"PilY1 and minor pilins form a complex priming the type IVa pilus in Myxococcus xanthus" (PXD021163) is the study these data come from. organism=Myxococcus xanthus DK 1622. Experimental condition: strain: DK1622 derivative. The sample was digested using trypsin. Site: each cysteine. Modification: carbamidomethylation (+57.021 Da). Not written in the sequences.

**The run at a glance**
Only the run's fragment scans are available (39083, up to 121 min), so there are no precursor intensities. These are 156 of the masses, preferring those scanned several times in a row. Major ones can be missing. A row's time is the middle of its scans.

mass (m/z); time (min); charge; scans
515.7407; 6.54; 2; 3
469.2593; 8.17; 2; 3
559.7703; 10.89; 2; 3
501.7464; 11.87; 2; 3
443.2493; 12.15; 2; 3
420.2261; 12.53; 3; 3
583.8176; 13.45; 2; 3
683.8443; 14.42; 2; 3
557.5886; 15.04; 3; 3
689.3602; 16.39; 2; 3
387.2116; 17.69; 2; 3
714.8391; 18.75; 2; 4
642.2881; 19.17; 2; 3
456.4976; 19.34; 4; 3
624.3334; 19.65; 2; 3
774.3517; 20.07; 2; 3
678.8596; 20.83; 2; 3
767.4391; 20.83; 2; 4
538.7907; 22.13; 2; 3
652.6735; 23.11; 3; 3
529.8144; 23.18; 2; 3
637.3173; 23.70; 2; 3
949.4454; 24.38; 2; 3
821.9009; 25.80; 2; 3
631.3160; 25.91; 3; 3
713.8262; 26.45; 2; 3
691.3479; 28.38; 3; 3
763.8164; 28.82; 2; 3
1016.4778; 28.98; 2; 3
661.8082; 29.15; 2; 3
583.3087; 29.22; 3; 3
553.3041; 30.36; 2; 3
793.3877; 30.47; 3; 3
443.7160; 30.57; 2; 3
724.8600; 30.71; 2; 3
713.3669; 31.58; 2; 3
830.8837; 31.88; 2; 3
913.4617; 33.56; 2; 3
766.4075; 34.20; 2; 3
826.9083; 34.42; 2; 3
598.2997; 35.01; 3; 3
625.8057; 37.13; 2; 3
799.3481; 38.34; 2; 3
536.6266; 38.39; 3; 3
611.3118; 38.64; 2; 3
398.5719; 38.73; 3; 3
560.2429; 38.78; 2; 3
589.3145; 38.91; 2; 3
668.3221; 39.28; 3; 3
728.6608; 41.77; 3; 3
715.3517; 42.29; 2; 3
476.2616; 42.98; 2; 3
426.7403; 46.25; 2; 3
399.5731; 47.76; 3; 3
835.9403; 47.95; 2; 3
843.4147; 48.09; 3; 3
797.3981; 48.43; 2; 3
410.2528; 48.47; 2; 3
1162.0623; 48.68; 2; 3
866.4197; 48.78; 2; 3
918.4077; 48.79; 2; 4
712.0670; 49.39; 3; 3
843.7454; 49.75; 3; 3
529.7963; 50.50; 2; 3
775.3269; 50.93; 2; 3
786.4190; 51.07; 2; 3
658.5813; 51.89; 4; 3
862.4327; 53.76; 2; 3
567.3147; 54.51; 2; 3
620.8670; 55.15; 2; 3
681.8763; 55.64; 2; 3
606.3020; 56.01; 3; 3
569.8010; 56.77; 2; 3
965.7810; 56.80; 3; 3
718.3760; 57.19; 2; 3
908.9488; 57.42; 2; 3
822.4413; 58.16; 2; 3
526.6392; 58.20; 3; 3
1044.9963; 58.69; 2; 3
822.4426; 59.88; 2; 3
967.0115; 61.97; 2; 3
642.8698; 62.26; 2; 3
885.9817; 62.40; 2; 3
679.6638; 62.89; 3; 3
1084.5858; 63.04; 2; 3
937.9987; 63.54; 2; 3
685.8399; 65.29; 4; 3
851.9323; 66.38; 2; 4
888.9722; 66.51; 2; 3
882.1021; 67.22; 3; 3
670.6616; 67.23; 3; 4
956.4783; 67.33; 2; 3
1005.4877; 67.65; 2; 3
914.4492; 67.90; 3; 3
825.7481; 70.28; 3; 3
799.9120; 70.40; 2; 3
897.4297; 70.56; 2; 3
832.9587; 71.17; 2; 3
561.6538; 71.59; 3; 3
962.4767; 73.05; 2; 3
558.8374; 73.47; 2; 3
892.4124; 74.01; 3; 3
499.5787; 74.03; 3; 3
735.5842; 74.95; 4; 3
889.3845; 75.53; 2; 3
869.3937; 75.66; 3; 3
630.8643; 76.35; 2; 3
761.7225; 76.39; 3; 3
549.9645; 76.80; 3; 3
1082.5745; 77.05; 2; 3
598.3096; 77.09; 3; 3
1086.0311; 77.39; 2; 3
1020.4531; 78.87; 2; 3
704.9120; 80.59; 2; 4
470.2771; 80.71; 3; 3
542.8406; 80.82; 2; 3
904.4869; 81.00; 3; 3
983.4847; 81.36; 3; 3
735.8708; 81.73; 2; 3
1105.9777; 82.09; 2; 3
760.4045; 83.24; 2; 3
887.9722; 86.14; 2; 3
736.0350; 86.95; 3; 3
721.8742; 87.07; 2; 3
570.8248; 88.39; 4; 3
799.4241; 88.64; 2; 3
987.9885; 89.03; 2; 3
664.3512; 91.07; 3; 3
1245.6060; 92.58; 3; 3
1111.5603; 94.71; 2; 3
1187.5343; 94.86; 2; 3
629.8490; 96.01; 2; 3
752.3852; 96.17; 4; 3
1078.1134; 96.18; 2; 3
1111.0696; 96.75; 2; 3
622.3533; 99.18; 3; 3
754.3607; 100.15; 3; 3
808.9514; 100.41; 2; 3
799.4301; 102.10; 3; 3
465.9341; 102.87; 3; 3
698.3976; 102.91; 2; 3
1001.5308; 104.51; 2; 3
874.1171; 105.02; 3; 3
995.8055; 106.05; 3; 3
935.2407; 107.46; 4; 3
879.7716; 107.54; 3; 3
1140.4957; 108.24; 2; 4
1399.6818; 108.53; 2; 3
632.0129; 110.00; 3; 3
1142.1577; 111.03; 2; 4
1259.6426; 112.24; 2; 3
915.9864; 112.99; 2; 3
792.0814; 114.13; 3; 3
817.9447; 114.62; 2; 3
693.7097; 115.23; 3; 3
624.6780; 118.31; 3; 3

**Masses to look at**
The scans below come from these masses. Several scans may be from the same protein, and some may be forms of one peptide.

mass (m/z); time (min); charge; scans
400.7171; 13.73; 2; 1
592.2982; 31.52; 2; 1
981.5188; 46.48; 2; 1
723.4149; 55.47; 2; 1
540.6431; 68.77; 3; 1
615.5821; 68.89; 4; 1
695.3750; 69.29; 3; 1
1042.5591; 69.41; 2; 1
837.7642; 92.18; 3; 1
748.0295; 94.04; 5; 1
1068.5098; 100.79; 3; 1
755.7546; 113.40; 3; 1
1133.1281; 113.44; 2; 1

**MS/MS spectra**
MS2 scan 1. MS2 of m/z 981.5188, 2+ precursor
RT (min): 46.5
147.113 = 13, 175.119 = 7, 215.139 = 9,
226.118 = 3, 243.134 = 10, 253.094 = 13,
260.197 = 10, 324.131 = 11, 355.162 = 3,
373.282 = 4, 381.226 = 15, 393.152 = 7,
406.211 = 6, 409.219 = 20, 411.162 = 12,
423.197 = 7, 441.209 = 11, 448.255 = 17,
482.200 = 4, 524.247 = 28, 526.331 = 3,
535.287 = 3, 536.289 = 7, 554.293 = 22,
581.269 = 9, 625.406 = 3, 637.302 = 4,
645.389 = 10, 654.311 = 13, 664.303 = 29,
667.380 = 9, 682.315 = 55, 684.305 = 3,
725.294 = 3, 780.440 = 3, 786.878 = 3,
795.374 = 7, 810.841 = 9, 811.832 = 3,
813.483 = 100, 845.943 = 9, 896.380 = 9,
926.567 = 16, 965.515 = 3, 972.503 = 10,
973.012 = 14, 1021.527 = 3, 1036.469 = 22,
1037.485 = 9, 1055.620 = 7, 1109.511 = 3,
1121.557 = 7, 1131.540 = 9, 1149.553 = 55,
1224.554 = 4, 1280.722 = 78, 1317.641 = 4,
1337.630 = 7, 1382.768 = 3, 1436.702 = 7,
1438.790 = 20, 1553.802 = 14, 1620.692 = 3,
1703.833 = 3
First choice: LSAHDGTPQEIPAGSQLIK (confidence 99%)
Source protein: Non-ribosomal peptide synthetase (MXAN_4296, Q1D4F2)
Ion assignments:
147.113 = 13 = y1, 175.119 = 7 = unknown, 215.139 = 9 = int EI-28,
226.118 = 3 = int PQ, 243.134 = 10 = int EI, 253.094 = 13 = int HD,
260.197 = 10 = y2, 324.131 = 11 = int AHD, 355.162 = 3 = int PQE,
373.282 = 4 = y3, 381.226 = 15 = a4, 393.152 = 7 = unknown,
406.211 = 6 = unknown, 409.219 = 20 = b4, 411.162 = 12 = int SAHD,
423.197 = 7 = unknown, 441.209 = 11 = int PAGSQ, 448.255 = 17 = unknown,
482.200 = 4 = unknown, 524.247 = 28 = b5, 526.331 = 3 = unknown,
535.287 = 3 = unknown, 536.289 = 7 = unknown, 554.293 = 22 = int PAGSQL,
581.269 = 9 = b6, 625.406 = 3 = unknown, 637.302 = 4 = unknown,
645.389 = 10 = y6, 654.311 = 13 = unknown, 664.303 = 29 = b7-18,
667.380 = 9 = unknown, 682.315 = 55 = b7, 684.305 = 3 = unknown,
725.294 = 3 = unknown, 780.440 = 3 = unknown, 786.878 = 3 = unknown,
795.374 = 7 = b16^2, 810.841 = 9 = unknown, 811.832 = 3 = unknown,
813.483 = 100 = y8, 845.943 = 9 = y16^2, 896.380 = 9 = unknown,
926.567 = 16 = y9, 965.515 = 3 = unknown, 972.503 = 10 = precursor-18^2,
973.012 = 14 = precursor-17^2, 1021.527 = 3 = unknown, 1036.469 = 22 = b10,
1037.485 = 9 = unknown, 1055.620 = 7 = y10, 1109.511 = 3 = unknown,
1121.557 = 7 = a11, 1131.540 = 9 = b11-18, 1149.553 = 55 = b11,
1224.554 = 4 = unknown, 1280.722 = 78 = y12, 1317.641 = 4 = b13,
1337.630 = 7 = unknown, 1382.768 = 3 = unknown, 1436.702 = 7 = unknown,
1438.790 = 20 = y14, 1553.802 = 14 = y15, 1620.692 = 3 = unknown,
1703.833 = 3 = unknown

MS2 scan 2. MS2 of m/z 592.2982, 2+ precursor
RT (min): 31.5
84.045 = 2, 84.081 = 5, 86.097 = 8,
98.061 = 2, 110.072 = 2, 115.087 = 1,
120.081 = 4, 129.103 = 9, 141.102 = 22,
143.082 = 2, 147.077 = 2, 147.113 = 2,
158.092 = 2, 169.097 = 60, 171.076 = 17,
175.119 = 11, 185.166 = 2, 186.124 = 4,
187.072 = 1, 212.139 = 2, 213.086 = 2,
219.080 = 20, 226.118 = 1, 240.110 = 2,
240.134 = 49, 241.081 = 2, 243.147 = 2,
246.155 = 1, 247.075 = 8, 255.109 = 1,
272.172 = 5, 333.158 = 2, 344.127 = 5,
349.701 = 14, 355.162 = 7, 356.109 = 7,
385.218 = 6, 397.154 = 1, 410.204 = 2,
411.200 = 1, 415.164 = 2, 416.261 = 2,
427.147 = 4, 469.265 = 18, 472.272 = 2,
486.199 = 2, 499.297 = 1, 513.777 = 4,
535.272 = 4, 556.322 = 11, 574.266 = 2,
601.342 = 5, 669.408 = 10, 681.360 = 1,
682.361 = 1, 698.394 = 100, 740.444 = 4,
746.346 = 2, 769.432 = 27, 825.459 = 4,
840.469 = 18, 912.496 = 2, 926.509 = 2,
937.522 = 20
First choice: DMPAAPGQQLR (confidence 99%)
Source protein: Non-ribosomal peptide synthetase (MXAN_4296, Q1D4F2)
Ion assignments:
84.045 = 2 = immonium Q-17, 84.081 = 5 = unknown, 86.097 = 8 = immonium L/I,
98.061 = 2 = unknown, 110.072 = 2 = unknown, 115.087 = 1 = int AA-28,
120.081 = 4 = unknown, 129.103 = 9 = unknown, 141.102 = 22 = int PA-28,
143.082 = 2 = int AA, 147.077 = 2 = unknown, 147.113 = 2 = unknown,
158.092 = 2 = y1-17, 169.097 = 60 = int PA, 171.076 = 17 = unknown,
175.119 = 11 = y1, 185.166 = 2 = unknown, 186.124 = 4 = unknown,
187.072 = 1 = unknown, 212.139 = 2 = unknown, 213.086 = 2 = unknown,
219.080 = 20 = a2, 226.118 = 1 = int APG, 240.110 = 2 = unknown,
240.134 = 49 = int PAA, 241.081 = 2 = unknown, 243.147 = 2 = unknown,
246.155 = 1 = unknown, 247.075 = 8 = b2, 255.109 = 1 = unknown,
272.172 = 5 = unknown, 333.158 = 2 = unknown, 344.127 = 5 = b3,
349.701 = 14 = y6^2, 355.162 = 7 = unknown, 356.109 = 7 = unknown,
385.218 = 6 = y7^2, 397.154 = 1 = b4-18, 410.204 = 2 = unknown,
411.200 = 1 = int PGQQ, 415.164 = 2 = b4, 416.261 = 2 = y3,
427.147 = 4 = unknown, 469.265 = 18 = y9^2, 472.272 = 2 = unknown,
486.199 = 2 = b5, 499.297 = 1 = unknown, 513.777 = 4 = unknown,
535.272 = 4 = unknown, 556.322 = 11 = unknown, 574.266 = 2 = unknown,
601.342 = 5 = y5, 669.408 = 10 = unknown, 681.360 = 1 = unknown,
682.361 = 1 = unknown, 698.394 = 100 = y6, 740.444 = 4 = unknown,
746.346 = 2 = unknown, 769.432 = 27 = y7, 825.459 = 4 = unknown,
840.469 = 18 = y8, 912.496 = 2 = unknown, 926.509 = 2 = unknown,
937.522 = 20 = y9

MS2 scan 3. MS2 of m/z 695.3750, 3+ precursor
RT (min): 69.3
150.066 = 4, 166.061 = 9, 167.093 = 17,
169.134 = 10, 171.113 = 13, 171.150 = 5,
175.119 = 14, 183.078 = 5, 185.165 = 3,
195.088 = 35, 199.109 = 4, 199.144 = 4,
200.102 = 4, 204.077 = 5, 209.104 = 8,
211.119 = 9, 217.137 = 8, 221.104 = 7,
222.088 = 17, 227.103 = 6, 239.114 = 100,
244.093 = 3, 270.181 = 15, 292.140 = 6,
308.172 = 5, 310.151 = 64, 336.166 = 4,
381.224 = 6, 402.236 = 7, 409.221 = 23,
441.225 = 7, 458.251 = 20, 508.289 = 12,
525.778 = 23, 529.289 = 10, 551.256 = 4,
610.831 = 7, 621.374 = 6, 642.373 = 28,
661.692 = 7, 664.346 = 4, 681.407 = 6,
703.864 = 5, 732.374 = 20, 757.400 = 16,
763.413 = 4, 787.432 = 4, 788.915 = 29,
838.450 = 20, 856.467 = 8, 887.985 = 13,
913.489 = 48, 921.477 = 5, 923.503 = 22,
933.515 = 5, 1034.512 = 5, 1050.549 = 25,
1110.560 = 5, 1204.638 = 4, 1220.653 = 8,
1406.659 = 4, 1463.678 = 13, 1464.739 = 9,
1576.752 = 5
First choice: THAVVLGGEGLHGVDLAPWR (confidence 99%)
Source protein: Non-ribosomal peptide synthetase (MXAN_4296, Q1D4F2)
Ion assignments:
150.066 = 4 = unknown, 166.061 = 9 = unknown, 167.093 = 17 = int HG-28,
169.134 = 10 = unknown, 171.113 = 13 = int AV, 171.150 = 5 = int VV-28,
175.119 = 14 = y1, 183.078 = 5 = unknown, 185.165 = 3 = unknown,
195.088 = 35 = int HG, 199.109 = 4 = unknown, 199.144 = 4 = int VV,
200.102 = 4 = unknown, 204.077 = 5 = unknown, 209.104 = 8 = int HA,
211.119 = 9 = a2, 217.137 = 8 = unknown, 221.104 = 7 = b2-18,
222.088 = 17 = unknown, 227.103 = 6 = unknown, 239.114 = 100 = b2,
244.093 = 3 = int GGE, 270.181 = 15 = int AVV, 292.140 = 6 = b3-18,
308.172 = 5 = int HAV, 310.151 = 64 = b3, 336.166 = 4 = unknown,
381.224 = 6 = a4, 402.236 = 7 = unknown, 409.221 = 23 = b4,
441.225 = 7 = y3-17, 458.251 = 20 = y3, 508.289 = 12 = b5,
525.778 = 23 = y9^2, 529.289 = 10 = y4, 551.256 = 4 = unknown,
610.831 = 7 = y11^2, 621.374 = 6 = b6, 642.373 = 28 = y5,
661.692 = 7 = y19^3, 664.346 = 4 = unknown, 681.407 = 6 = unknown,
703.864 = 5 = y13^2, 732.374 = 20 = y14^2, 757.400 = 16 = y6,
763.413 = 4 = unknown, 787.432 = 4 = unknown, 788.915 = 29 = y15^2,
838.450 = 20 = y16^2, 856.467 = 8 = y7, 887.985 = 13 = y17^2,
913.489 = 48 = y8, 921.477 = 5 = b10, 923.503 = 22 = y18^2,
933.515 = 5 = unknown, 1034.512 = 5 = unknown, 1050.549 = 25 = y9,
1110.560 = 5 = unknown, 1204.638 = 4 = unknown, 1220.653 = 8 = y11,
1406.659 = 4 = unknown, 1463.678 = 13 = unknown, 1464.739 = 9 = unknown,
1576.752 = 5 = unknown

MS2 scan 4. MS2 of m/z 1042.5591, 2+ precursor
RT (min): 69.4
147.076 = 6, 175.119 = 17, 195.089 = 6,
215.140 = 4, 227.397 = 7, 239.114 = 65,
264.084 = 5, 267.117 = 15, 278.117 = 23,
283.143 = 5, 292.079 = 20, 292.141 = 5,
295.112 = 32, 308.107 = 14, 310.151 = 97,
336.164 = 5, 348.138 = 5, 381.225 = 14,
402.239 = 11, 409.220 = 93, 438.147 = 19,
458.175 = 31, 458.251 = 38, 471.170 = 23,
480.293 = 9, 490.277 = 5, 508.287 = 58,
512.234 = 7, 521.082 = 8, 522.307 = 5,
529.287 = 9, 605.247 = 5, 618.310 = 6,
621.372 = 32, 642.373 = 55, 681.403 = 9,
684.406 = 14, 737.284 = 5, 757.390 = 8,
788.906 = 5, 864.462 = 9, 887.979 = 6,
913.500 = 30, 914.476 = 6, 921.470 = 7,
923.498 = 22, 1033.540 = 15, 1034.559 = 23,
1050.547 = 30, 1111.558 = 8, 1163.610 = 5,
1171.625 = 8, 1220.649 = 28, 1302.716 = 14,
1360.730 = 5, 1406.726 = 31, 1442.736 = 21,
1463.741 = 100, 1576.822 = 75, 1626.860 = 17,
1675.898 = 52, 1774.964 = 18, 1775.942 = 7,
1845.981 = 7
Same neutral mass as scan 3, in a different charge state and at about the same time. Recurring here: scan 3's y5, y6, y8, y9, y11, y15^2, y17^2 and y18^2.
First choice: THAVVLGGEGLHGVDLAPWR (confidence 99%)
Source protein: Non-ribosomal peptide synthetase (MXAN_4296, Q1D4F2)
Ion assignments:
147.076 = 6 = unknown, 175.119 = 17 = y1, 195.089 = 6 = int HG,
215.140 = 4 = unknown, 227.397 = 7 = unknown, 239.114 = 65 = b2,
264.084 = 5 = unknown, 267.117 = 15 = unknown, 278.117 = 23 = unknown,
283.143 = 5 = unknown, 292.079 = 20 = unknown, 292.141 = 5 = b3-18,
295.112 = 32 = unknown, 308.107 = 14 = unknown, 310.151 = 97 = b3,
336.164 = 5 = unknown, 348.138 = 5 = unknown, 381.225 = 14 = a4,
402.239 = 11 = unknown, 409.220 = 93 = b4, 438.147 = 19 = unknown,
458.175 = 31 = unknown, 458.251 = 38 = y3, 471.170 = 23 = unknown,
480.293 = 9 = a5, 490.277 = 5 = b5-18, 508.287 = 58 = b5,
512.234 = 7 = unknown, 521.082 = 8 = unknown, 522.307 = 5 = unknown,
529.287 = 9 = y4, 605.247 = 5 = unknown, 618.310 = 6 = unknown,
621.372 = 32 = b6, 642.373 = 55 = y5, 681.403 = 9 = unknown,
684.406 = 14 = unknown, 737.284 = 5 = unknown, 757.390 = 8 = y6,
788.906 = 5 = y15^2, 864.462 = 9 = b9, 887.979 = 6 = y17^2,
913.500 = 30 = y8, 914.476 = 6 = unknown, 921.470 = 7 = b10,
923.498 = 22 = y18^2, 1033.540 = 15 = precursor-18^2, 1034.559 = 23 = b11,
1050.547 = 30 = y9, 1111.558 = 8 = unknown, 1163.610 = 5 = y10,
1171.625 = 8 = b12, 1220.649 = 28 = y11, 1302.716 = 14 = unknown,
1360.730 = 5 = unknown, 1406.726 = 31 = y13, 1442.736 = 21 = b15,
1463.741 = 100 = y14, 1576.822 = 75 = y15, 1626.860 = 17 = b17,
1675.898 = 52 = y16, 1774.964 = 18 = y17, 1775.942 = 7 = unknown,
1845.981 = 7 = y18

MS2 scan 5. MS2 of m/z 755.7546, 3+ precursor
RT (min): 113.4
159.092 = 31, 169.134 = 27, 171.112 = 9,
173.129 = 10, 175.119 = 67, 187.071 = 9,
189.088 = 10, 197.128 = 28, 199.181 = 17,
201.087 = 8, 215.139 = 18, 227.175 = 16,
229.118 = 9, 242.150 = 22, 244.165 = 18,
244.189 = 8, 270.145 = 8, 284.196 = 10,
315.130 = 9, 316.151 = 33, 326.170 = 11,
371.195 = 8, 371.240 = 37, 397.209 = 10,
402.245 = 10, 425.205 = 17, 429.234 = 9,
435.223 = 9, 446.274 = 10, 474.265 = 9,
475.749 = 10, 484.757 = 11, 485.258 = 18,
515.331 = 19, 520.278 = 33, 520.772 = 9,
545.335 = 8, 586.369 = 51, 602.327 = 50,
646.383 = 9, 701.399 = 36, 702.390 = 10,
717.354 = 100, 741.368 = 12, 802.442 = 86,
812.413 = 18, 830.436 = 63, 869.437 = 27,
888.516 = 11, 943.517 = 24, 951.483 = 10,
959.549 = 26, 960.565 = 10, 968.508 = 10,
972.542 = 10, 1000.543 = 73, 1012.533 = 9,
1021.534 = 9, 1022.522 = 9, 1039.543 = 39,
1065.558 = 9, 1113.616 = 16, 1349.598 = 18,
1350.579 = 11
First choice: QLEALGEQVALLGLIDGAALDR (confidence 99%)
Source protein: Non-ribosomal peptide synthetase (MXAN_4296, Q1D4F2)
Ion assignments:
159.092 = 31 = unknown, 169.134 = 27 = unknown, 171.112 = 9 = int LG,
173.129 = 10 = unknown, 175.119 = 67 = y1, 187.071 = 9 = int GE,
189.088 = 10 = unknown, 197.128 = 28 = unknown, 199.181 = 17 = int LL-28,
201.087 = 8 = int EA, 215.139 = 18 = unknown, 227.175 = 16 = int LL,
229.118 = 9 = int ID, 242.150 = 22 = b2, 244.165 = 18 = unknown,
244.189 = 8 = unknown, 270.145 = 8 = unknown, 284.196 = 10 = int VAL,
315.130 = 9 = int GEQ, 316.151 = 33 = unknown, 326.170 = 11 = unknown,
371.195 = 8 = b3, 371.240 = 37 = unknown, 397.209 = 10 = unknown,
402.245 = 10 = unknown, 425.205 = 17 = b4-17, 429.234 = 9 = unknown,
435.223 = 9 = unknown, 446.274 = 10 = unknown, 474.265 = 9 = y4,
475.749 = 10 = unknown, 484.757 = 11 = unknown, 485.258 = 18 = unknown,
515.331 = 19 = unknown, 520.278 = 33 = unknown, 520.772 = 9 = unknown,
545.335 = 8 = unknown, 586.369 = 51 = unknown, 602.327 = 50 = y6,
646.383 = 9 = unknown, 701.399 = 36 = unknown, 702.390 = 10 = unknown,
717.354 = 100 = y7, 741.368 = 12 = unknown, 802.442 = 86 = unknown,
812.413 = 18 = unknown, 830.436 = 63 = y8, 869.437 = 27 = b8,
888.516 = 11 = unknown, 943.517 = 24 = y9, 951.483 = 10 = b9-17,
959.549 = 26 = unknown, 960.565 = 10 = unknown, 968.508 = 10 = b9,
972.542 = 10 = unknown, 1000.543 = 73 = y10, 1012.533 = 9 = unknown,
1021.534 = 9 = b10-18, 1022.522 = 9 = b10-17, 1039.543 = 39 = b10,
1065.558 = 9 = unknown, 1113.616 = 16 = unknown, 1349.598 = 18 = unknown,
1350.579 = 11 = unknown
Likely interfering peptide: STWNFHLGGEYGITDALQVR [z=3] - b2 189.09, y3 402.25, y4 515.33, y5 586.37, y6 701.40, y7 802.44, y9 972.54, b12 1349.60

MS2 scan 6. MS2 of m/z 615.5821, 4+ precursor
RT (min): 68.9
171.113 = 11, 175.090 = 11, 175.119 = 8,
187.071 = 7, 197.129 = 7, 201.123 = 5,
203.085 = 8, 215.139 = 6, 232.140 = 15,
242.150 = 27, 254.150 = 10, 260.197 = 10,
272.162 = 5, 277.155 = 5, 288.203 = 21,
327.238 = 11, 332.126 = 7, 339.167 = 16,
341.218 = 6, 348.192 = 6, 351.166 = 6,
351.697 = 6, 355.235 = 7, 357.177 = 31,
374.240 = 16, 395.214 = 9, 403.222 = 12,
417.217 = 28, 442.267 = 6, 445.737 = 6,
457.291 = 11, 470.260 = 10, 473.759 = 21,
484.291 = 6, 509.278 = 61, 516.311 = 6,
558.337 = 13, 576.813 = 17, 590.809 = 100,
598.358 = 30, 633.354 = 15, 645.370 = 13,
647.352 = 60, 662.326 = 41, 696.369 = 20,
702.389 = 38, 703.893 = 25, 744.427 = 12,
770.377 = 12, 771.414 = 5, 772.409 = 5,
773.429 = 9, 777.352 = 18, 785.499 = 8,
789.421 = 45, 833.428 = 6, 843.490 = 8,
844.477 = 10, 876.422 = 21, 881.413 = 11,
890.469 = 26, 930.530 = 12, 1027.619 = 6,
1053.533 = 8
First choice: RDVLPDHLAYILYTSGSTGRPK (confidence 99%)
Source protein: Non-ribosomal peptide synthetase (MXAN_4296, Q1D4F2)
Ion assignments:
171.113 = 11 = unknown, 175.090 = 11 = unknown, 175.119 = 8 = unknown,
187.071 = 7 = unknown, 197.129 = 7 = unknown, 201.123 = 5 = unknown,
203.085 = 8 = unknown, 215.139 = 6 = unknown, 232.140 = 15 = unknown,
242.150 = 27 = unknown, 254.150 = 10 = unknown, 260.197 = 10 = unknown,
272.162 = 5 = unknown, 277.155 = 5 = int YI, 288.203 = 21 = unknown,
327.238 = 11 = unknown, 332.126 = 7 = unknown, 339.167 = 16 = unknown,
341.218 = 6 = unknown, 348.192 = 6 = int LAY, 351.166 = 6 = unknown,
351.697 = 6 = y7^2, 355.235 = 7 = unknown, 357.177 = 31 = unknown,
374.240 = 16 = unknown, 395.214 = 9 = y8^2, 403.222 = 12 = unknown,
417.217 = 28 = b7^2, 442.267 = 6 = unknown, 445.737 = 6 = y9^2,
457.291 = 11 = y4, 470.260 = 10 = unknown, 473.759 = 21 = b8^2,
484.291 = 6 = b4, 509.278 = 61 = b9^2, 516.311 = 6 = unknown,
558.337 = 13 = y5, 576.813 = 17 = unknown, 590.809 = 100 = b10^2,
598.358 = 30 = unknown, 633.354 = 15 = unknown, 645.370 = 13 = y6,
647.352 = 60 = b11^2, 662.326 = 41 = unknown, 696.369 = 20 = b6,
702.389 = 38 = y7, 703.893 = 25 = b12^2, 744.427 = 12 = unknown,
770.377 = 12 = unknown, 771.414 = 5 = y8-18, 772.409 = 5 = unknown,
773.429 = 9 = unknown, 777.352 = 18 = unknown, 785.499 = 8 = unknown,
789.421 = 45 = y8, 833.428 = 6 = b7, 843.490 = 8 = unknown,
844.477 = 10 = unknown, 876.422 = 21 = unknown, 881.413 = 11 = unknown,
890.469 = 26 = y9, 930.530 = 12 = unknown, 1027.619 = 6 = unknown,
1053.533 = 8 = y10

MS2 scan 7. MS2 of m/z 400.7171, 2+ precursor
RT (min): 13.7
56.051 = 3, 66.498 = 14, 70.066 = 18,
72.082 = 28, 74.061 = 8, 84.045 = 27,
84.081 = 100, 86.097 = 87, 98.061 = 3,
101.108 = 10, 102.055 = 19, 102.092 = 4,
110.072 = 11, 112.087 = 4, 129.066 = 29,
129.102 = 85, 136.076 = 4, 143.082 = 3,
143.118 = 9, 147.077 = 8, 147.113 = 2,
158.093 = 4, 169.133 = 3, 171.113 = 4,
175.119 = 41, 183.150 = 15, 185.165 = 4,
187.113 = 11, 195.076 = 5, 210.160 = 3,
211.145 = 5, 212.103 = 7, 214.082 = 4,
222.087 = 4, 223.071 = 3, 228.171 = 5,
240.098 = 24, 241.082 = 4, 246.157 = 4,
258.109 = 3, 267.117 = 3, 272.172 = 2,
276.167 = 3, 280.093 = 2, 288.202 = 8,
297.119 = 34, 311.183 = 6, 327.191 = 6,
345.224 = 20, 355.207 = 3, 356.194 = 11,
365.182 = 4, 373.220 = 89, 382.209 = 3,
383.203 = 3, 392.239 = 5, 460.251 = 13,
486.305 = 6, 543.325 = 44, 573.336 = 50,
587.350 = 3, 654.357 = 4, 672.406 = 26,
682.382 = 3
First choice: EQGLPTR (confidence 50%) / EQGIPTR (confidence 50%)
Source protein: Non-ribosomal peptide synthetase (MXAN_4296, Q1D4F2)
Ion assignments, assuming the first:
56.051 = 3 = unknown, 66.498 = 14 = unknown, 70.066 = 18 = immonium P,
72.082 = 28 = unknown, 74.061 = 8 = immonium T, 84.045 = 27 = immonium E-18,
84.081 = 100 = unknown, 86.097 = 87 = immonium L/I, 98.061 = 3 = unknown,
101.108 = 10 = unknown, 102.055 = 19 = a1, 102.092 = 4 = unknown,
110.072 = 11 = unknown, 112.087 = 4 = immonium R-17, 129.066 = 29 = unknown,
129.102 = 85 = unknown, 136.076 = 4 = unknown, 143.082 = 3 = unknown,
143.118 = 9 = int GL-28, 147.077 = 8 = unknown, 147.113 = 2 = unknown,
158.093 = 4 = y1-17, 169.133 = 3 = unknown, 171.113 = 4 = int GL,
175.119 = 41 = y1, 183.150 = 15 = int LP-28, 185.165 = 4 = unknown,
187.113 = 11 = unknown, 195.076 = 5 = unknown, 210.160 = 3 = unknown,
211.145 = 5 = int LP, 212.103 = 7 = unknown, 214.082 = 4 = unknown,
222.087 = 4 = unknown, 223.071 = 3 = unknown, 228.171 = 5 = unknown,
240.098 = 24 = b2-18, 241.082 = 4 = b2-17, 246.157 = 4 = unknown,
258.109 = 3 = b2, 267.117 = 3 = unknown, 272.172 = 2 = unknown,
276.167 = 3 = y2, 280.093 = 2 = unknown, 288.202 = 8 = unknown,
297.119 = 34 = b3-18, 311.183 = 6 = unknown, 327.191 = 6 = y6-18^2,
345.224 = 20 = unknown, 355.207 = 3 = y3-18, 356.194 = 11 = y3-17,
365.182 = 4 = unknown, 373.220 = 89 = y3, 382.209 = 3 = unknown,
383.203 = 3 = unknown, 392.239 = 5 = unknown, 460.251 = 13 = unknown,
486.305 = 6 = y4, 543.325 = 44 = y5, 573.336 = 50 = unknown,
587.350 = 3 = unknown, 654.357 = 4 = y6-17, 672.406 = 26 = unknown,
682.382 = 3 = unknown
Likely interfering peptide: KVLDVAR [z=2] - b2 228.17, y2 246.16, y3 345.22, y4 460.25, y5 573.34, y6 672.41

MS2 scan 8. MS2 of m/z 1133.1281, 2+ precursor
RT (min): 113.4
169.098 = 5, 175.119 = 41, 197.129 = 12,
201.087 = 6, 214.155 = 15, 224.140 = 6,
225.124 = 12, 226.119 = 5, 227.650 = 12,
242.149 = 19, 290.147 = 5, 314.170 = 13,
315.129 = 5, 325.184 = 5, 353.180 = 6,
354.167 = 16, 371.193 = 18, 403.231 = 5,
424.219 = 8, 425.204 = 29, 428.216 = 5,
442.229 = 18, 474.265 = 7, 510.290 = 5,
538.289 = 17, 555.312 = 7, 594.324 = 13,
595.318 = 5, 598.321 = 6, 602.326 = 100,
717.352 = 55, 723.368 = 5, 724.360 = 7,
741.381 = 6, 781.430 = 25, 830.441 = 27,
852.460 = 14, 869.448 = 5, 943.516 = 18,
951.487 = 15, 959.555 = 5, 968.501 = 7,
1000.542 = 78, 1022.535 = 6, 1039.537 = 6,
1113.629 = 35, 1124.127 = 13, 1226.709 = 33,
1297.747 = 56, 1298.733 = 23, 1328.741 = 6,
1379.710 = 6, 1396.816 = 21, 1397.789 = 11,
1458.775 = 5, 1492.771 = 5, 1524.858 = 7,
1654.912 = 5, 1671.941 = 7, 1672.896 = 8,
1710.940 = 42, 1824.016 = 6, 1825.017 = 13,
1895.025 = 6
Same neutral mass as scan 5, at another charge and at about the same time. Recurring here: that scan's b10, y1, y4, y6, y7, y8, y9 and y10.
First choice: QLEALGEQVALLGLIDGAALDR (confidence 99%)
Source protein: Non-ribosomal peptide synthetase (MXAN_4296, Q1D4F2)
Ion assignments:
169.098 = 5 = unknown, 175.119 = 41 = y1, 197.129 = 12 = unknown,
201.087 = 6 = int EA, 214.155 = 15 = a2, 224.140 = 6 = b2-18,
225.124 = 12 = b2-17, 226.119 = 5 = unknown, 227.650 = 12 = unknown,
242.149 = 19 = b2, 290.147 = 5 = y2, 314.170 = 13 = int LEA,
315.129 = 5 = int GEQ, 325.184 = 5 = unknown, 353.180 = 6 = b3-18,
354.167 = 16 = b3-17, 371.193 = 18 = b3, 403.231 = 5 = y3,
424.219 = 8 = b4-18, 425.204 = 29 = b4-17, 428.216 = 5 = int LGEQ,
442.229 = 18 = b4, 474.265 = 7 = y4, 510.290 = 5 = unknown,
538.289 = 17 = b5-17, 555.312 = 7 = b5, 594.324 = 13 = b6-18,
595.318 = 5 = b6-17, 598.321 = 6 = unknown, 602.326 = 100 = y6,
717.352 = 55 = y7, 723.368 = 5 = b7-18, 724.360 = 7 = b7-17,
741.381 = 6 = b7, 781.430 = 25 = unknown, 830.441 = 27 = y8,
852.460 = 14 = unknown, 869.448 = 5 = b8, 943.516 = 18 = y9,
951.487 = 15 = b9-17, 959.555 = 5 = unknown, 968.501 = 7 = b9,
1000.542 = 78 = y10, 1022.535 = 6 = unknown, 1039.537 = 6 = b10,
1113.629 = 35 = y11, 1124.127 = 13 = precursor-18^2, 1226.709 = 33 = y12,
1297.747 = 56 = y13, 1298.733 = 23 = unknown, 1328.741 = 6 = unknown,
1379.710 = 6 = unknown, 1396.816 = 21 = y14, 1397.789 = 11 = unknown,
1458.775 = 5 = unknown, 1492.771 = 5 = unknown, 1524.858 = 7 = y15,
1654.912 = 5 = unknown, 1671.941 = 7 = unknown, 1672.896 = 8 = unknown,
1710.940 = 42 = y17, 1824.016 = 6 = y18, 1825.017 = 13 = y18+i,
1895.025 = 6 = unknown

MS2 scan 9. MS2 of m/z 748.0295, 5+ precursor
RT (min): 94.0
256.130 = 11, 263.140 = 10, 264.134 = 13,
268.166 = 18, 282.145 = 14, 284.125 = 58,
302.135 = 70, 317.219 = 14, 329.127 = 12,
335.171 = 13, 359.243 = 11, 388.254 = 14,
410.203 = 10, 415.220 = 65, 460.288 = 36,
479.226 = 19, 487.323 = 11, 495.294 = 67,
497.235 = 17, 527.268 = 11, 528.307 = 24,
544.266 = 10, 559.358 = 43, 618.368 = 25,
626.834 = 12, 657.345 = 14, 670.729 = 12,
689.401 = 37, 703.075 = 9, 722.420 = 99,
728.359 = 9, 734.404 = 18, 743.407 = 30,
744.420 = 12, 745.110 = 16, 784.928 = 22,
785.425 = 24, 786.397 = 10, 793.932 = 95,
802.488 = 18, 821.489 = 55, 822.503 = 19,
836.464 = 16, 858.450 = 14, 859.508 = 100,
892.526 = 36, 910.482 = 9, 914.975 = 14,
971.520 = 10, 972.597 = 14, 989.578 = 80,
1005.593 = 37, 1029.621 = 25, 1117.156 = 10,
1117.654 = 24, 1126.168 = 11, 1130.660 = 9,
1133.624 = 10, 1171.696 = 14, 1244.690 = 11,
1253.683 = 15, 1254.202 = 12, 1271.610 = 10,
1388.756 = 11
First choice: QLPACVVALKPLGHKPPLFLAPPSAGSPAVYVTLAR (confidence 90%)
Source protein: Non-ribosomal peptide synthetase (MXAN_4296, Q1D4F2)
Ion assignments:
256.130 = 11 = int PSA, 263.140 = 10 = unknown, 264.134 = 13 = int PPS-18,
268.166 = 18 = int PLG, 282.145 = 14 = int PPS, 284.125 = 58 = unknown,
302.135 = 70 = unknown, 317.219 = 14 = unknown, 329.127 = 12 = int PAC,
335.171 = 13 = unknown, 359.243 = 11 = y3, 388.254 = 14 = unknown,
410.203 = 10 = int PPSAG, 415.220 = 65 = unknown, 460.288 = 36 = y4,
479.226 = 19 = unknown, 487.323 = 11 = unknown, 495.294 = 67 = y9^2,
497.235 = 17 = int PPSAGS, 527.268 = 11 = int PACVV, 528.307 = 24 = unknown,
544.266 = 10 = unknown, 559.358 = 43 = y5, 618.368 = 25 = unknown,
626.834 = 12 = unknown, 657.345 = 14 = unknown, 670.729 = 12 = unknown,
689.401 = 37 = unknown, 703.075 = 9 = unknown, 722.420 = 99 = y6,
728.359 = 9 = unknown, 734.404 = 18 = unknown, 743.407 = 30 = y15^2,
744.420 = 12 = precursor-18^5, 745.110 = 16 = unknown, 784.928 = 22 = unknown,
785.425 = 24 = unknown, 786.397 = 10 = unknown, 793.932 = 95 = unknown,
802.488 = 18 = unknown, 821.489 = 55 = y7, 822.503 = 19 = unknown,
836.464 = 16 = unknown, 858.450 = 14 = unknown, 859.508 = 100 = unknown,
892.526 = 36 = y8, 910.482 = 9 = unknown, 914.975 = 14 = unknown,
971.520 = 10 = unknown, 972.597 = 14 = unknown, 989.578 = 80 = y9,
1005.593 = 37 = unknown, 1029.621 = 25 = unknown, 1117.156 = 10 = b21-18^2,
1117.654 = 24 = b21-17^2, 1126.168 = 11 = b21^2, 1130.660 = 9 = unknown,
1133.624 = 10 = y11, 1171.696 = 14 = unknown, 1244.690 = 11 = unknown,
1253.683 = 15 = unknown, 1254.202 = 12 = unknown, 1271.610 = 10 = unknown,
1388.756 = 11 = y14
Likely interfering peptide: DSVIIEPTSGNTGIGLAMVAAVK [z=3] - b3 302.14, y3 317.22, y4 388.25, b4 415.22, y5 487.32, b5 528.31, y6 618.37, b6 657.35, y7 689.40, y8 802.49, y9 859.51, y10 972.60, y11 1029.62, y12 1130.66, b13 1271.61

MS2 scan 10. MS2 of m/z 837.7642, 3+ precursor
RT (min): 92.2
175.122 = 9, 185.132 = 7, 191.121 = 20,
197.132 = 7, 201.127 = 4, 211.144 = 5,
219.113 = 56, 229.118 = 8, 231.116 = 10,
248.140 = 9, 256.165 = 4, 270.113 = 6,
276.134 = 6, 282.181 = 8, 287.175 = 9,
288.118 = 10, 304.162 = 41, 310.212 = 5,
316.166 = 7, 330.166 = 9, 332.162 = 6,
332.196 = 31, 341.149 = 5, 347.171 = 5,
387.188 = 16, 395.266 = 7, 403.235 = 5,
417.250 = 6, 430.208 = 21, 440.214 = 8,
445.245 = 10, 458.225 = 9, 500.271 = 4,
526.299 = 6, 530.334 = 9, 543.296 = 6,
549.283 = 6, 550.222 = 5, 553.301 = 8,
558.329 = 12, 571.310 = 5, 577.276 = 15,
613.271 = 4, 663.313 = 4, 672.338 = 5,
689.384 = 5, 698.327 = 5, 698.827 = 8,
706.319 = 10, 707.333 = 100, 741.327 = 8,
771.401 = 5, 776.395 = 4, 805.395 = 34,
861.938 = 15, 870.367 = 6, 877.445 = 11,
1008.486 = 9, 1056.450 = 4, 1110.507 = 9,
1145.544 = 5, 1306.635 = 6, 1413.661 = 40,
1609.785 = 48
First choice: FALAGTEVIPVPGNHMTLIMDER (confidence 99%)
Source protein: Non-ribosomal peptide synthetase (MXAN_4296, Q1D4F2)
Ion assignments:
175.122 = 9 = unknown, 185.132 = 7 = unknown, 191.121 = 20 = unknown,
197.132 = 7 = unknown, 201.127 = 4 = unknown, 211.144 = 5 = int IP,
219.113 = 56 = b2, 229.118 = 8 = int EV, 231.116 = 10 = unknown,
248.140 = 9 = unknown, 256.165 = 4 = int ALA, 270.113 = 6 = unknown,
276.134 = 6 = unknown, 282.181 = 8 = unknown, 287.175 = 9 = unknown,
288.118 = 10 = int GTE, 304.162 = 41 = y2, 310.212 = 5 = int VIP,
316.166 = 7 = unknown, 330.166 = 9 = int TEV, 332.162 = 6 = y5^2,
332.196 = 31 = b3, 341.149 = 5 = unknown, 347.171 = 5 = unknown,
387.188 = 16 = int GTEV, 395.266 = 7 = unknown, 403.235 = 5 = b4,
417.250 = 6 = unknown, 430.208 = 21 = unknown, 440.214 = 8 = unknown,
445.245 = 10 = unknown, 458.225 = 9 = unknown, 500.271 = 4 = unknown,
526.299 = 6 = unknown, 530.334 = 9 = unknown, 543.296 = 6 = b6-18,
549.283 = 6 = unknown, 550.222 = 5 = unknown, 553.301 = 8 = unknown,
558.329 = 12 = unknown, 571.310 = 5 = unknown, 577.276 = 15 = unknown,
613.271 = 4 = unknown, 663.313 = 4 = y5, 672.338 = 5 = b7-18,
689.384 = 5 = unknown, 698.327 = 5 = y12-18^2, 698.827 = 8 = y12-17^2,
706.319 = 10 = unknown, 707.333 = 100 = y12^2, 741.327 = 8 = unknown,
771.401 = 5 = b8-18, 776.395 = 4 = y6, 805.395 = 34 = y14^2,
861.938 = 15 = y15^2, 870.367 = 6 = unknown, 877.445 = 11 = y7,
1008.486 = 9 = y8, 1056.450 = 4 = unknown, 1110.507 = 9 = unknown,
1145.544 = 5 = y9, 1306.635 = 6 = unknown, 1413.661 = 40 = y12,
1609.785 = 48 = y14
Likely interfering peptide: QFPAVSLVTTGTHDTDTMAEWWEGAGDHER [z=4] - b2 276.13, y5 613.27, y7 741.33, y8 870.37, y9 1056.45

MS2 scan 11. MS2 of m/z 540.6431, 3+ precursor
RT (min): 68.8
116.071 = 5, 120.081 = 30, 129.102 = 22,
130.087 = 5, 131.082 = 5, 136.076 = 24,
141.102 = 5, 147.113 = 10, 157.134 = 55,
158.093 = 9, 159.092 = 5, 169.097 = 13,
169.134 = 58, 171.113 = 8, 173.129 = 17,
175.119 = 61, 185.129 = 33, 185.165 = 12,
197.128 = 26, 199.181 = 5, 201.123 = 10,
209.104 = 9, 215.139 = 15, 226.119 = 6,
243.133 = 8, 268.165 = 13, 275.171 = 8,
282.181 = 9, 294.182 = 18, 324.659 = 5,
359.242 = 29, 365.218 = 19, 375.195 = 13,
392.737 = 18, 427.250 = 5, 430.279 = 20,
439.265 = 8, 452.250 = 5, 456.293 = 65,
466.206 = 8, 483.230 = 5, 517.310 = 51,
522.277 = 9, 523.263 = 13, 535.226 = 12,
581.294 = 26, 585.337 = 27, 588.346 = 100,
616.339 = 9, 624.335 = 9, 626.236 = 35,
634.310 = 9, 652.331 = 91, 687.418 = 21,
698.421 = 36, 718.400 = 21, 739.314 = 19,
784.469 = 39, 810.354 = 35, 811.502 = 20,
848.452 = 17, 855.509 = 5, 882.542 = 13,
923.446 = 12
First choice: ALPPVASEAPVASALAR (confidence 99%)
Source protein: Non-ribosomal peptide synthetase (MXAN_4296, Q1D4F2)
Ion assignments:
116.071 = 5 = unknown, 120.081 = 30 = unknown, 129.102 = 22 = unknown,
130.087 = 5 = unknown, 131.082 = 5 = unknown, 136.076 = 24 = unknown,
141.102 = 5 = unknown, 147.113 = 10 = unknown, 157.134 = 55 = a2,
158.093 = 9 = y1-17, 159.092 = 5 = unknown, 169.097 = 13 = unknown,
169.134 = 58 = unknown, 171.113 = 8 = unknown, 173.129 = 17 = unknown,
175.119 = 61 = y1, 185.129 = 33 = b2, 185.165 = 12 = unknown,
197.128 = 26 = unknown, 199.181 = 5 = unknown, 201.123 = 10 = unknown,
209.104 = 9 = unknown, 215.139 = 15 = unknown, 226.119 = 6 = unknown,
243.133 = 8 = unknown, 268.165 = 13 = int PVA, 275.171 = 8 = unknown,
282.181 = 9 = b3, 294.182 = 18 = int PPV, 324.659 = 5 = unknown,
359.242 = 29 = y3, 365.218 = 19 = int PPVA, 375.195 = 13 = unknown,
392.737 = 18 = y8^2, 427.250 = 5 = unknown, 430.279 = 20 = y4,
439.265 = 8 = unknown, 452.250 = 5 = int PPVAS, 456.293 = 65 = unknown,
466.206 = 8 = unknown, 483.230 = 5 = unknown, 517.310 = 51 = y5,
522.277 = 9 = unknown, 523.263 = 13 = unknown, 535.226 = 12 = unknown,
581.294 = 26 = int PPVASE, 585.337 = 27 = unknown, 588.346 = 100 = y6,
616.339 = 9 = unknown, 624.335 = 9 = unknown, 626.236 = 35 = unknown,
634.310 = 9 = unknown, 652.331 = 91 = unknown, 687.418 = 21 = y7,
698.421 = 36 = unknown, 718.400 = 21 = y15^2, 739.314 = 19 = unknown,
784.469 = 39 = y8, 810.354 = 35 = unknown, 811.502 = 20 = unknown,
848.452 = 17 = unknown, 855.509 = 5 = y9, 882.542 = 13 = unknown,
923.446 = 12 = unknown
Likely interfering peptide: AHADACLALLEPALR [z=3] - b2 209.10, y4 456.29, b5 466.21, y5 585.34, b6 626.24, y6 698.42, b8 810.35, y7 811.50, y8 882.54, b9 923.45

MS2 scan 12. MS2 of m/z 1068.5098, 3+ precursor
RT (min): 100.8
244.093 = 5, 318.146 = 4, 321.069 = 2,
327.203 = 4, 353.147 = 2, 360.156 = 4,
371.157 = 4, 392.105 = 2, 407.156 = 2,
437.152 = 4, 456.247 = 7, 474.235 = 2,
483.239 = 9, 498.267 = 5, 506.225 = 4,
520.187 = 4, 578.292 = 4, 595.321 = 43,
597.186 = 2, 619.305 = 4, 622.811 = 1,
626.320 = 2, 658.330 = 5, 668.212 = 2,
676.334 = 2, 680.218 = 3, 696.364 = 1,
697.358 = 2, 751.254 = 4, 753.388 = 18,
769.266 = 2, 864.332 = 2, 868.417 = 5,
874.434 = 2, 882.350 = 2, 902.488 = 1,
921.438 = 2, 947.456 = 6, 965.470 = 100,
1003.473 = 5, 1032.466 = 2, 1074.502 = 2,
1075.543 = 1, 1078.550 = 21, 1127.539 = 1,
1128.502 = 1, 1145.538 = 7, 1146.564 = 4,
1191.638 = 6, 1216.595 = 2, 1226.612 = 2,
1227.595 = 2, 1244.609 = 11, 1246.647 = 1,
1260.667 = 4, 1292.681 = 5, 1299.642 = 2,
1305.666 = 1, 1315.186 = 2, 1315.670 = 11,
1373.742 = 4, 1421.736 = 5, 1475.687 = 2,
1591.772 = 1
First choice: VINEYGPTEAAVACCFETLLPDGTPPPER (confidence 99%)
Source protein: Non-ribosomal peptide synthetase (MXAN_4296, Q1D4F2)
Ion assignments:
244.093 = 5 = int NE, 318.146 = 4 = int YGP, 321.069 = 2 = int CC,
327.203 = 4 = b3, 353.147 = 2 = unknown, 360.156 = 4 = unknown,
371.157 = 4 = int PDGT, 392.105 = 2 = int ACC, 407.156 = 2 = int NEY,
437.152 = 4 = int CFE, 456.247 = 7 = b4, 474.235 = 2 = y9-18^2,
483.239 = 9 = y9^2, 498.267 = 5 = y4, 506.225 = 4 = unknown,
520.187 = 4 = unknown, 578.292 = 4 = y5-17, 595.321 = 43 = y5,
597.186 = 2 = unknown, 619.305 = 4 = b5, 622.811 = 1 = unknown,
626.320 = 2 = unknown, 658.330 = 5 = b6-18, 668.212 = 2 = unknown,
676.334 = 2 = b6, 680.218 = 3 = unknown, 696.364 = 1 = y6,
697.358 = 2 = unknown, 751.254 = 4 = unknown, 753.388 = 18 = y7,
769.266 = 2 = unknown, 864.332 = 2 = unknown, 868.417 = 5 = y8,
874.434 = 2 = b8, 882.350 = 2 = unknown, 902.488 = 1 = unknown,
921.438 = 2 = unknown, 947.456 = 6 = y9-18, 965.470 = 100 = y9,
1003.473 = 5 = b9, 1032.466 = 2 = unknown, 1074.502 = 2 = b10,
1075.543 = 1 = unknown, 1078.550 = 21 = y10, 1127.539 = 1 = b11-18,
1128.502 = 1 = b11-17, 1145.538 = 7 = b11, 1146.564 = 4 = unknown,
1191.638 = 6 = y11, 1216.595 = 2 = unknown, 1226.612 = 2 = b12-18,
1227.595 = 2 = b12-17, 1244.609 = 11 = b12, 1246.647 = 1 = unknown,
1260.667 = 4 = unknown, 1292.681 = 5 = y12, 1299.642 = 2 = unknown,
1305.666 = 1 = unknown, 1315.186 = 2 = unknown, 1315.670 = 11 = b13,
1373.742 = 4 = unknown, 1421.736 = 5 = y13, 1475.687 = 2 = b14,
1591.772 = 1 = unknown

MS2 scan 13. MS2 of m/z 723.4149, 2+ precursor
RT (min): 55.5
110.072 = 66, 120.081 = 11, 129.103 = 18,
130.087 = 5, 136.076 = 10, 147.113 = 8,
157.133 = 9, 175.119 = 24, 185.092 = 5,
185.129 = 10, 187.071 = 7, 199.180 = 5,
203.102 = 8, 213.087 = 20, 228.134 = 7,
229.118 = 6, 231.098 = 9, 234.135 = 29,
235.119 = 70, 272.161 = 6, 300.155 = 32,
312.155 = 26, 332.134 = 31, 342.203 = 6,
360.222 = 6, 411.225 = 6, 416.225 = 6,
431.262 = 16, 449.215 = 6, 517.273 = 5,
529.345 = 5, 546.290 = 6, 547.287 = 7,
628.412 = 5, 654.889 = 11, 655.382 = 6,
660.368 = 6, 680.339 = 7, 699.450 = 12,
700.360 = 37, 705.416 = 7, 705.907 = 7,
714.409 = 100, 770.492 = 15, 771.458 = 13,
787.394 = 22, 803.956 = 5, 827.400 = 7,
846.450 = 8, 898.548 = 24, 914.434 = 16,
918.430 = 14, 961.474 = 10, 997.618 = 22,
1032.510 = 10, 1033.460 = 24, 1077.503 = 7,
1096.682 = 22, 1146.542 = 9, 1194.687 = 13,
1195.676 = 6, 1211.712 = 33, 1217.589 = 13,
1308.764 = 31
First choice: HPDVVQAAVLLQR (confidence 99%)
Source protein: Non-ribosomal peptide synthetase (MXAN_4296, Q1D4F2)
Ion assignments:
110.072 = 66 = immonium H, 120.081 = 11 = unknown, 129.103 = 18 = unknown,
130.087 = 5 = unknown, 136.076 = 10 = unknown, 147.113 = 8 = unknown,
157.133 = 9 = unknown, 175.119 = 24 = y1, 185.092 = 5 = int PD-28,
185.129 = 10 = unknown, 187.071 = 7 = unknown, 199.180 = 5 = unknown,
203.102 = 8 = unknown, 213.087 = 20 = int PD, 228.134 = 7 = int VQ,
229.118 = 6 = unknown, 231.098 = 9 = unknown, 234.135 = 29 = unknown,
235.119 = 70 = b2, 272.161 = 6 = unknown, 300.155 = 32 = unknown,
312.155 = 26 = int PDV, 332.134 = 31 = b3-18, 342.203 = 6 = unknown,
360.222 = 6 = unknown, 411.225 = 6 = int PDVV, 416.225 = 6 = unknown,
431.262 = 16 = unknown, 449.215 = 6 = b4, 517.273 = 5 = unknown,
529.345 = 5 = y4, 546.290 = 6 = unknown, 547.287 = 7 = unknown,
628.412 = 5 = y5, 654.889 = 11 = y12^2, 655.382 = 6 = unknown,
660.368 = 6 = unknown, 680.339 = 7 = unknown, 699.450 = 12 = y6,
700.360 = 37 = unknown, 705.416 = 7 = unknown, 705.907 = 7 = unknown,
714.409 = 100 = precursor-18^2, 770.492 = 15 = y7, 771.458 = 13 = unknown,
787.394 = 22 = unknown, 803.956 = 5 = unknown, 827.400 = 7 = unknown,
846.450 = 8 = unknown, 898.548 = 24 = y8, 914.434 = 16 = unknown,
918.430 = 14 = unknown, 961.474 = 10 = unknown, 997.618 = 22 = y9,
1032.510 = 10 = unknown, 1033.460 = 24 = unknown, 1077.503 = 7 = unknown,
1096.682 = 22 = y10, 1146.542 = 9 = unknown, 1194.687 = 13 = y11-17,
1195.676 = 6 = unknown, 1211.712 = 33 = y11, 1217.589 = 13 = unknown,
1308.764 = 31 = y12
Likely interfering peptide: TEGGAADWLTAEAR [z=2] - b2 231.10, y5 547.29, y6 660.37, y7 846.45, y8 961.47, y9 1032.51, y12 1217.59

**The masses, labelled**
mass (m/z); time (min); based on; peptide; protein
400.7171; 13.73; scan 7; EQGLPTR (I or L uncertain); Non-ribosomal peptide synthetase (Q1D4F2)
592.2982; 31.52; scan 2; DMPAAPGQQLR; Non-ribosomal peptide synthetase (Q1D4F2)
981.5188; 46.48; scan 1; LSAHDGTPQEIPAGSQLIK; Non-ribosomal peptide synthetase (Q1D4F2)
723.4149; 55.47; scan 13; HPDVVQAAVLLQR; Non-ribosomal peptide synthetase (Q1D4F2)
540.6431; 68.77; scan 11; ALPPVASEAPVASALAR; Non-ribosomal peptide synthetase (Q1D4F2)
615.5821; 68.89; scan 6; RDVLPDHLAYILYTSGSTGRPK; Non-ribosomal peptide synthetase (Q1D4F2)
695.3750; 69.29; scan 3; THAVVLGGEGLHGVDLAPWR; Non-ribosomal peptide synthetase (Q1D4F2)
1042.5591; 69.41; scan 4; THAVVLGGEGLHGVDLAPWR; Non-ribosomal peptide synthetase (Q1D4F2)
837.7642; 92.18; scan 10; FALAGTEVIPVPGNHMTLIMDER; Non-ribosomal peptide synthetase (Q1D4F2)
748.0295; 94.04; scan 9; QLPACVVALKPLGHKPPLFLAPPSAGSPAVYVTLAR; Non-ribosomal peptide synthetase (Q1D4F2)
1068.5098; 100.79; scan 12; VINEYGPTEAAVACCFETLLPDGTPPPER; Non-ribosomal peptide synthetase (Q1D4F2)
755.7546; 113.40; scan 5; QLEALGEQVALLGLIDGAALDR; Non-ribosomal peptide synthetase (Q1D4F2)
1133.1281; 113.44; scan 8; QLEALGEQVALLGLIDGAALDR; Non-ribosomal peptide synthetase (Q1D4F2)

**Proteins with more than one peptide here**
- Scans 1, 2, 3, 4, 5, 6, 7, 8, 9, 10, 11, 12 and 13: 11 peptides of Non-ribosomal peptide synthetase (MXAN_4296, Q1D4F2). These scans cover residues 658-690, 791-846, 956-968, 1029-1045, 1131-1166, 1230-1270 and 1369-1391 of its 1435 residues.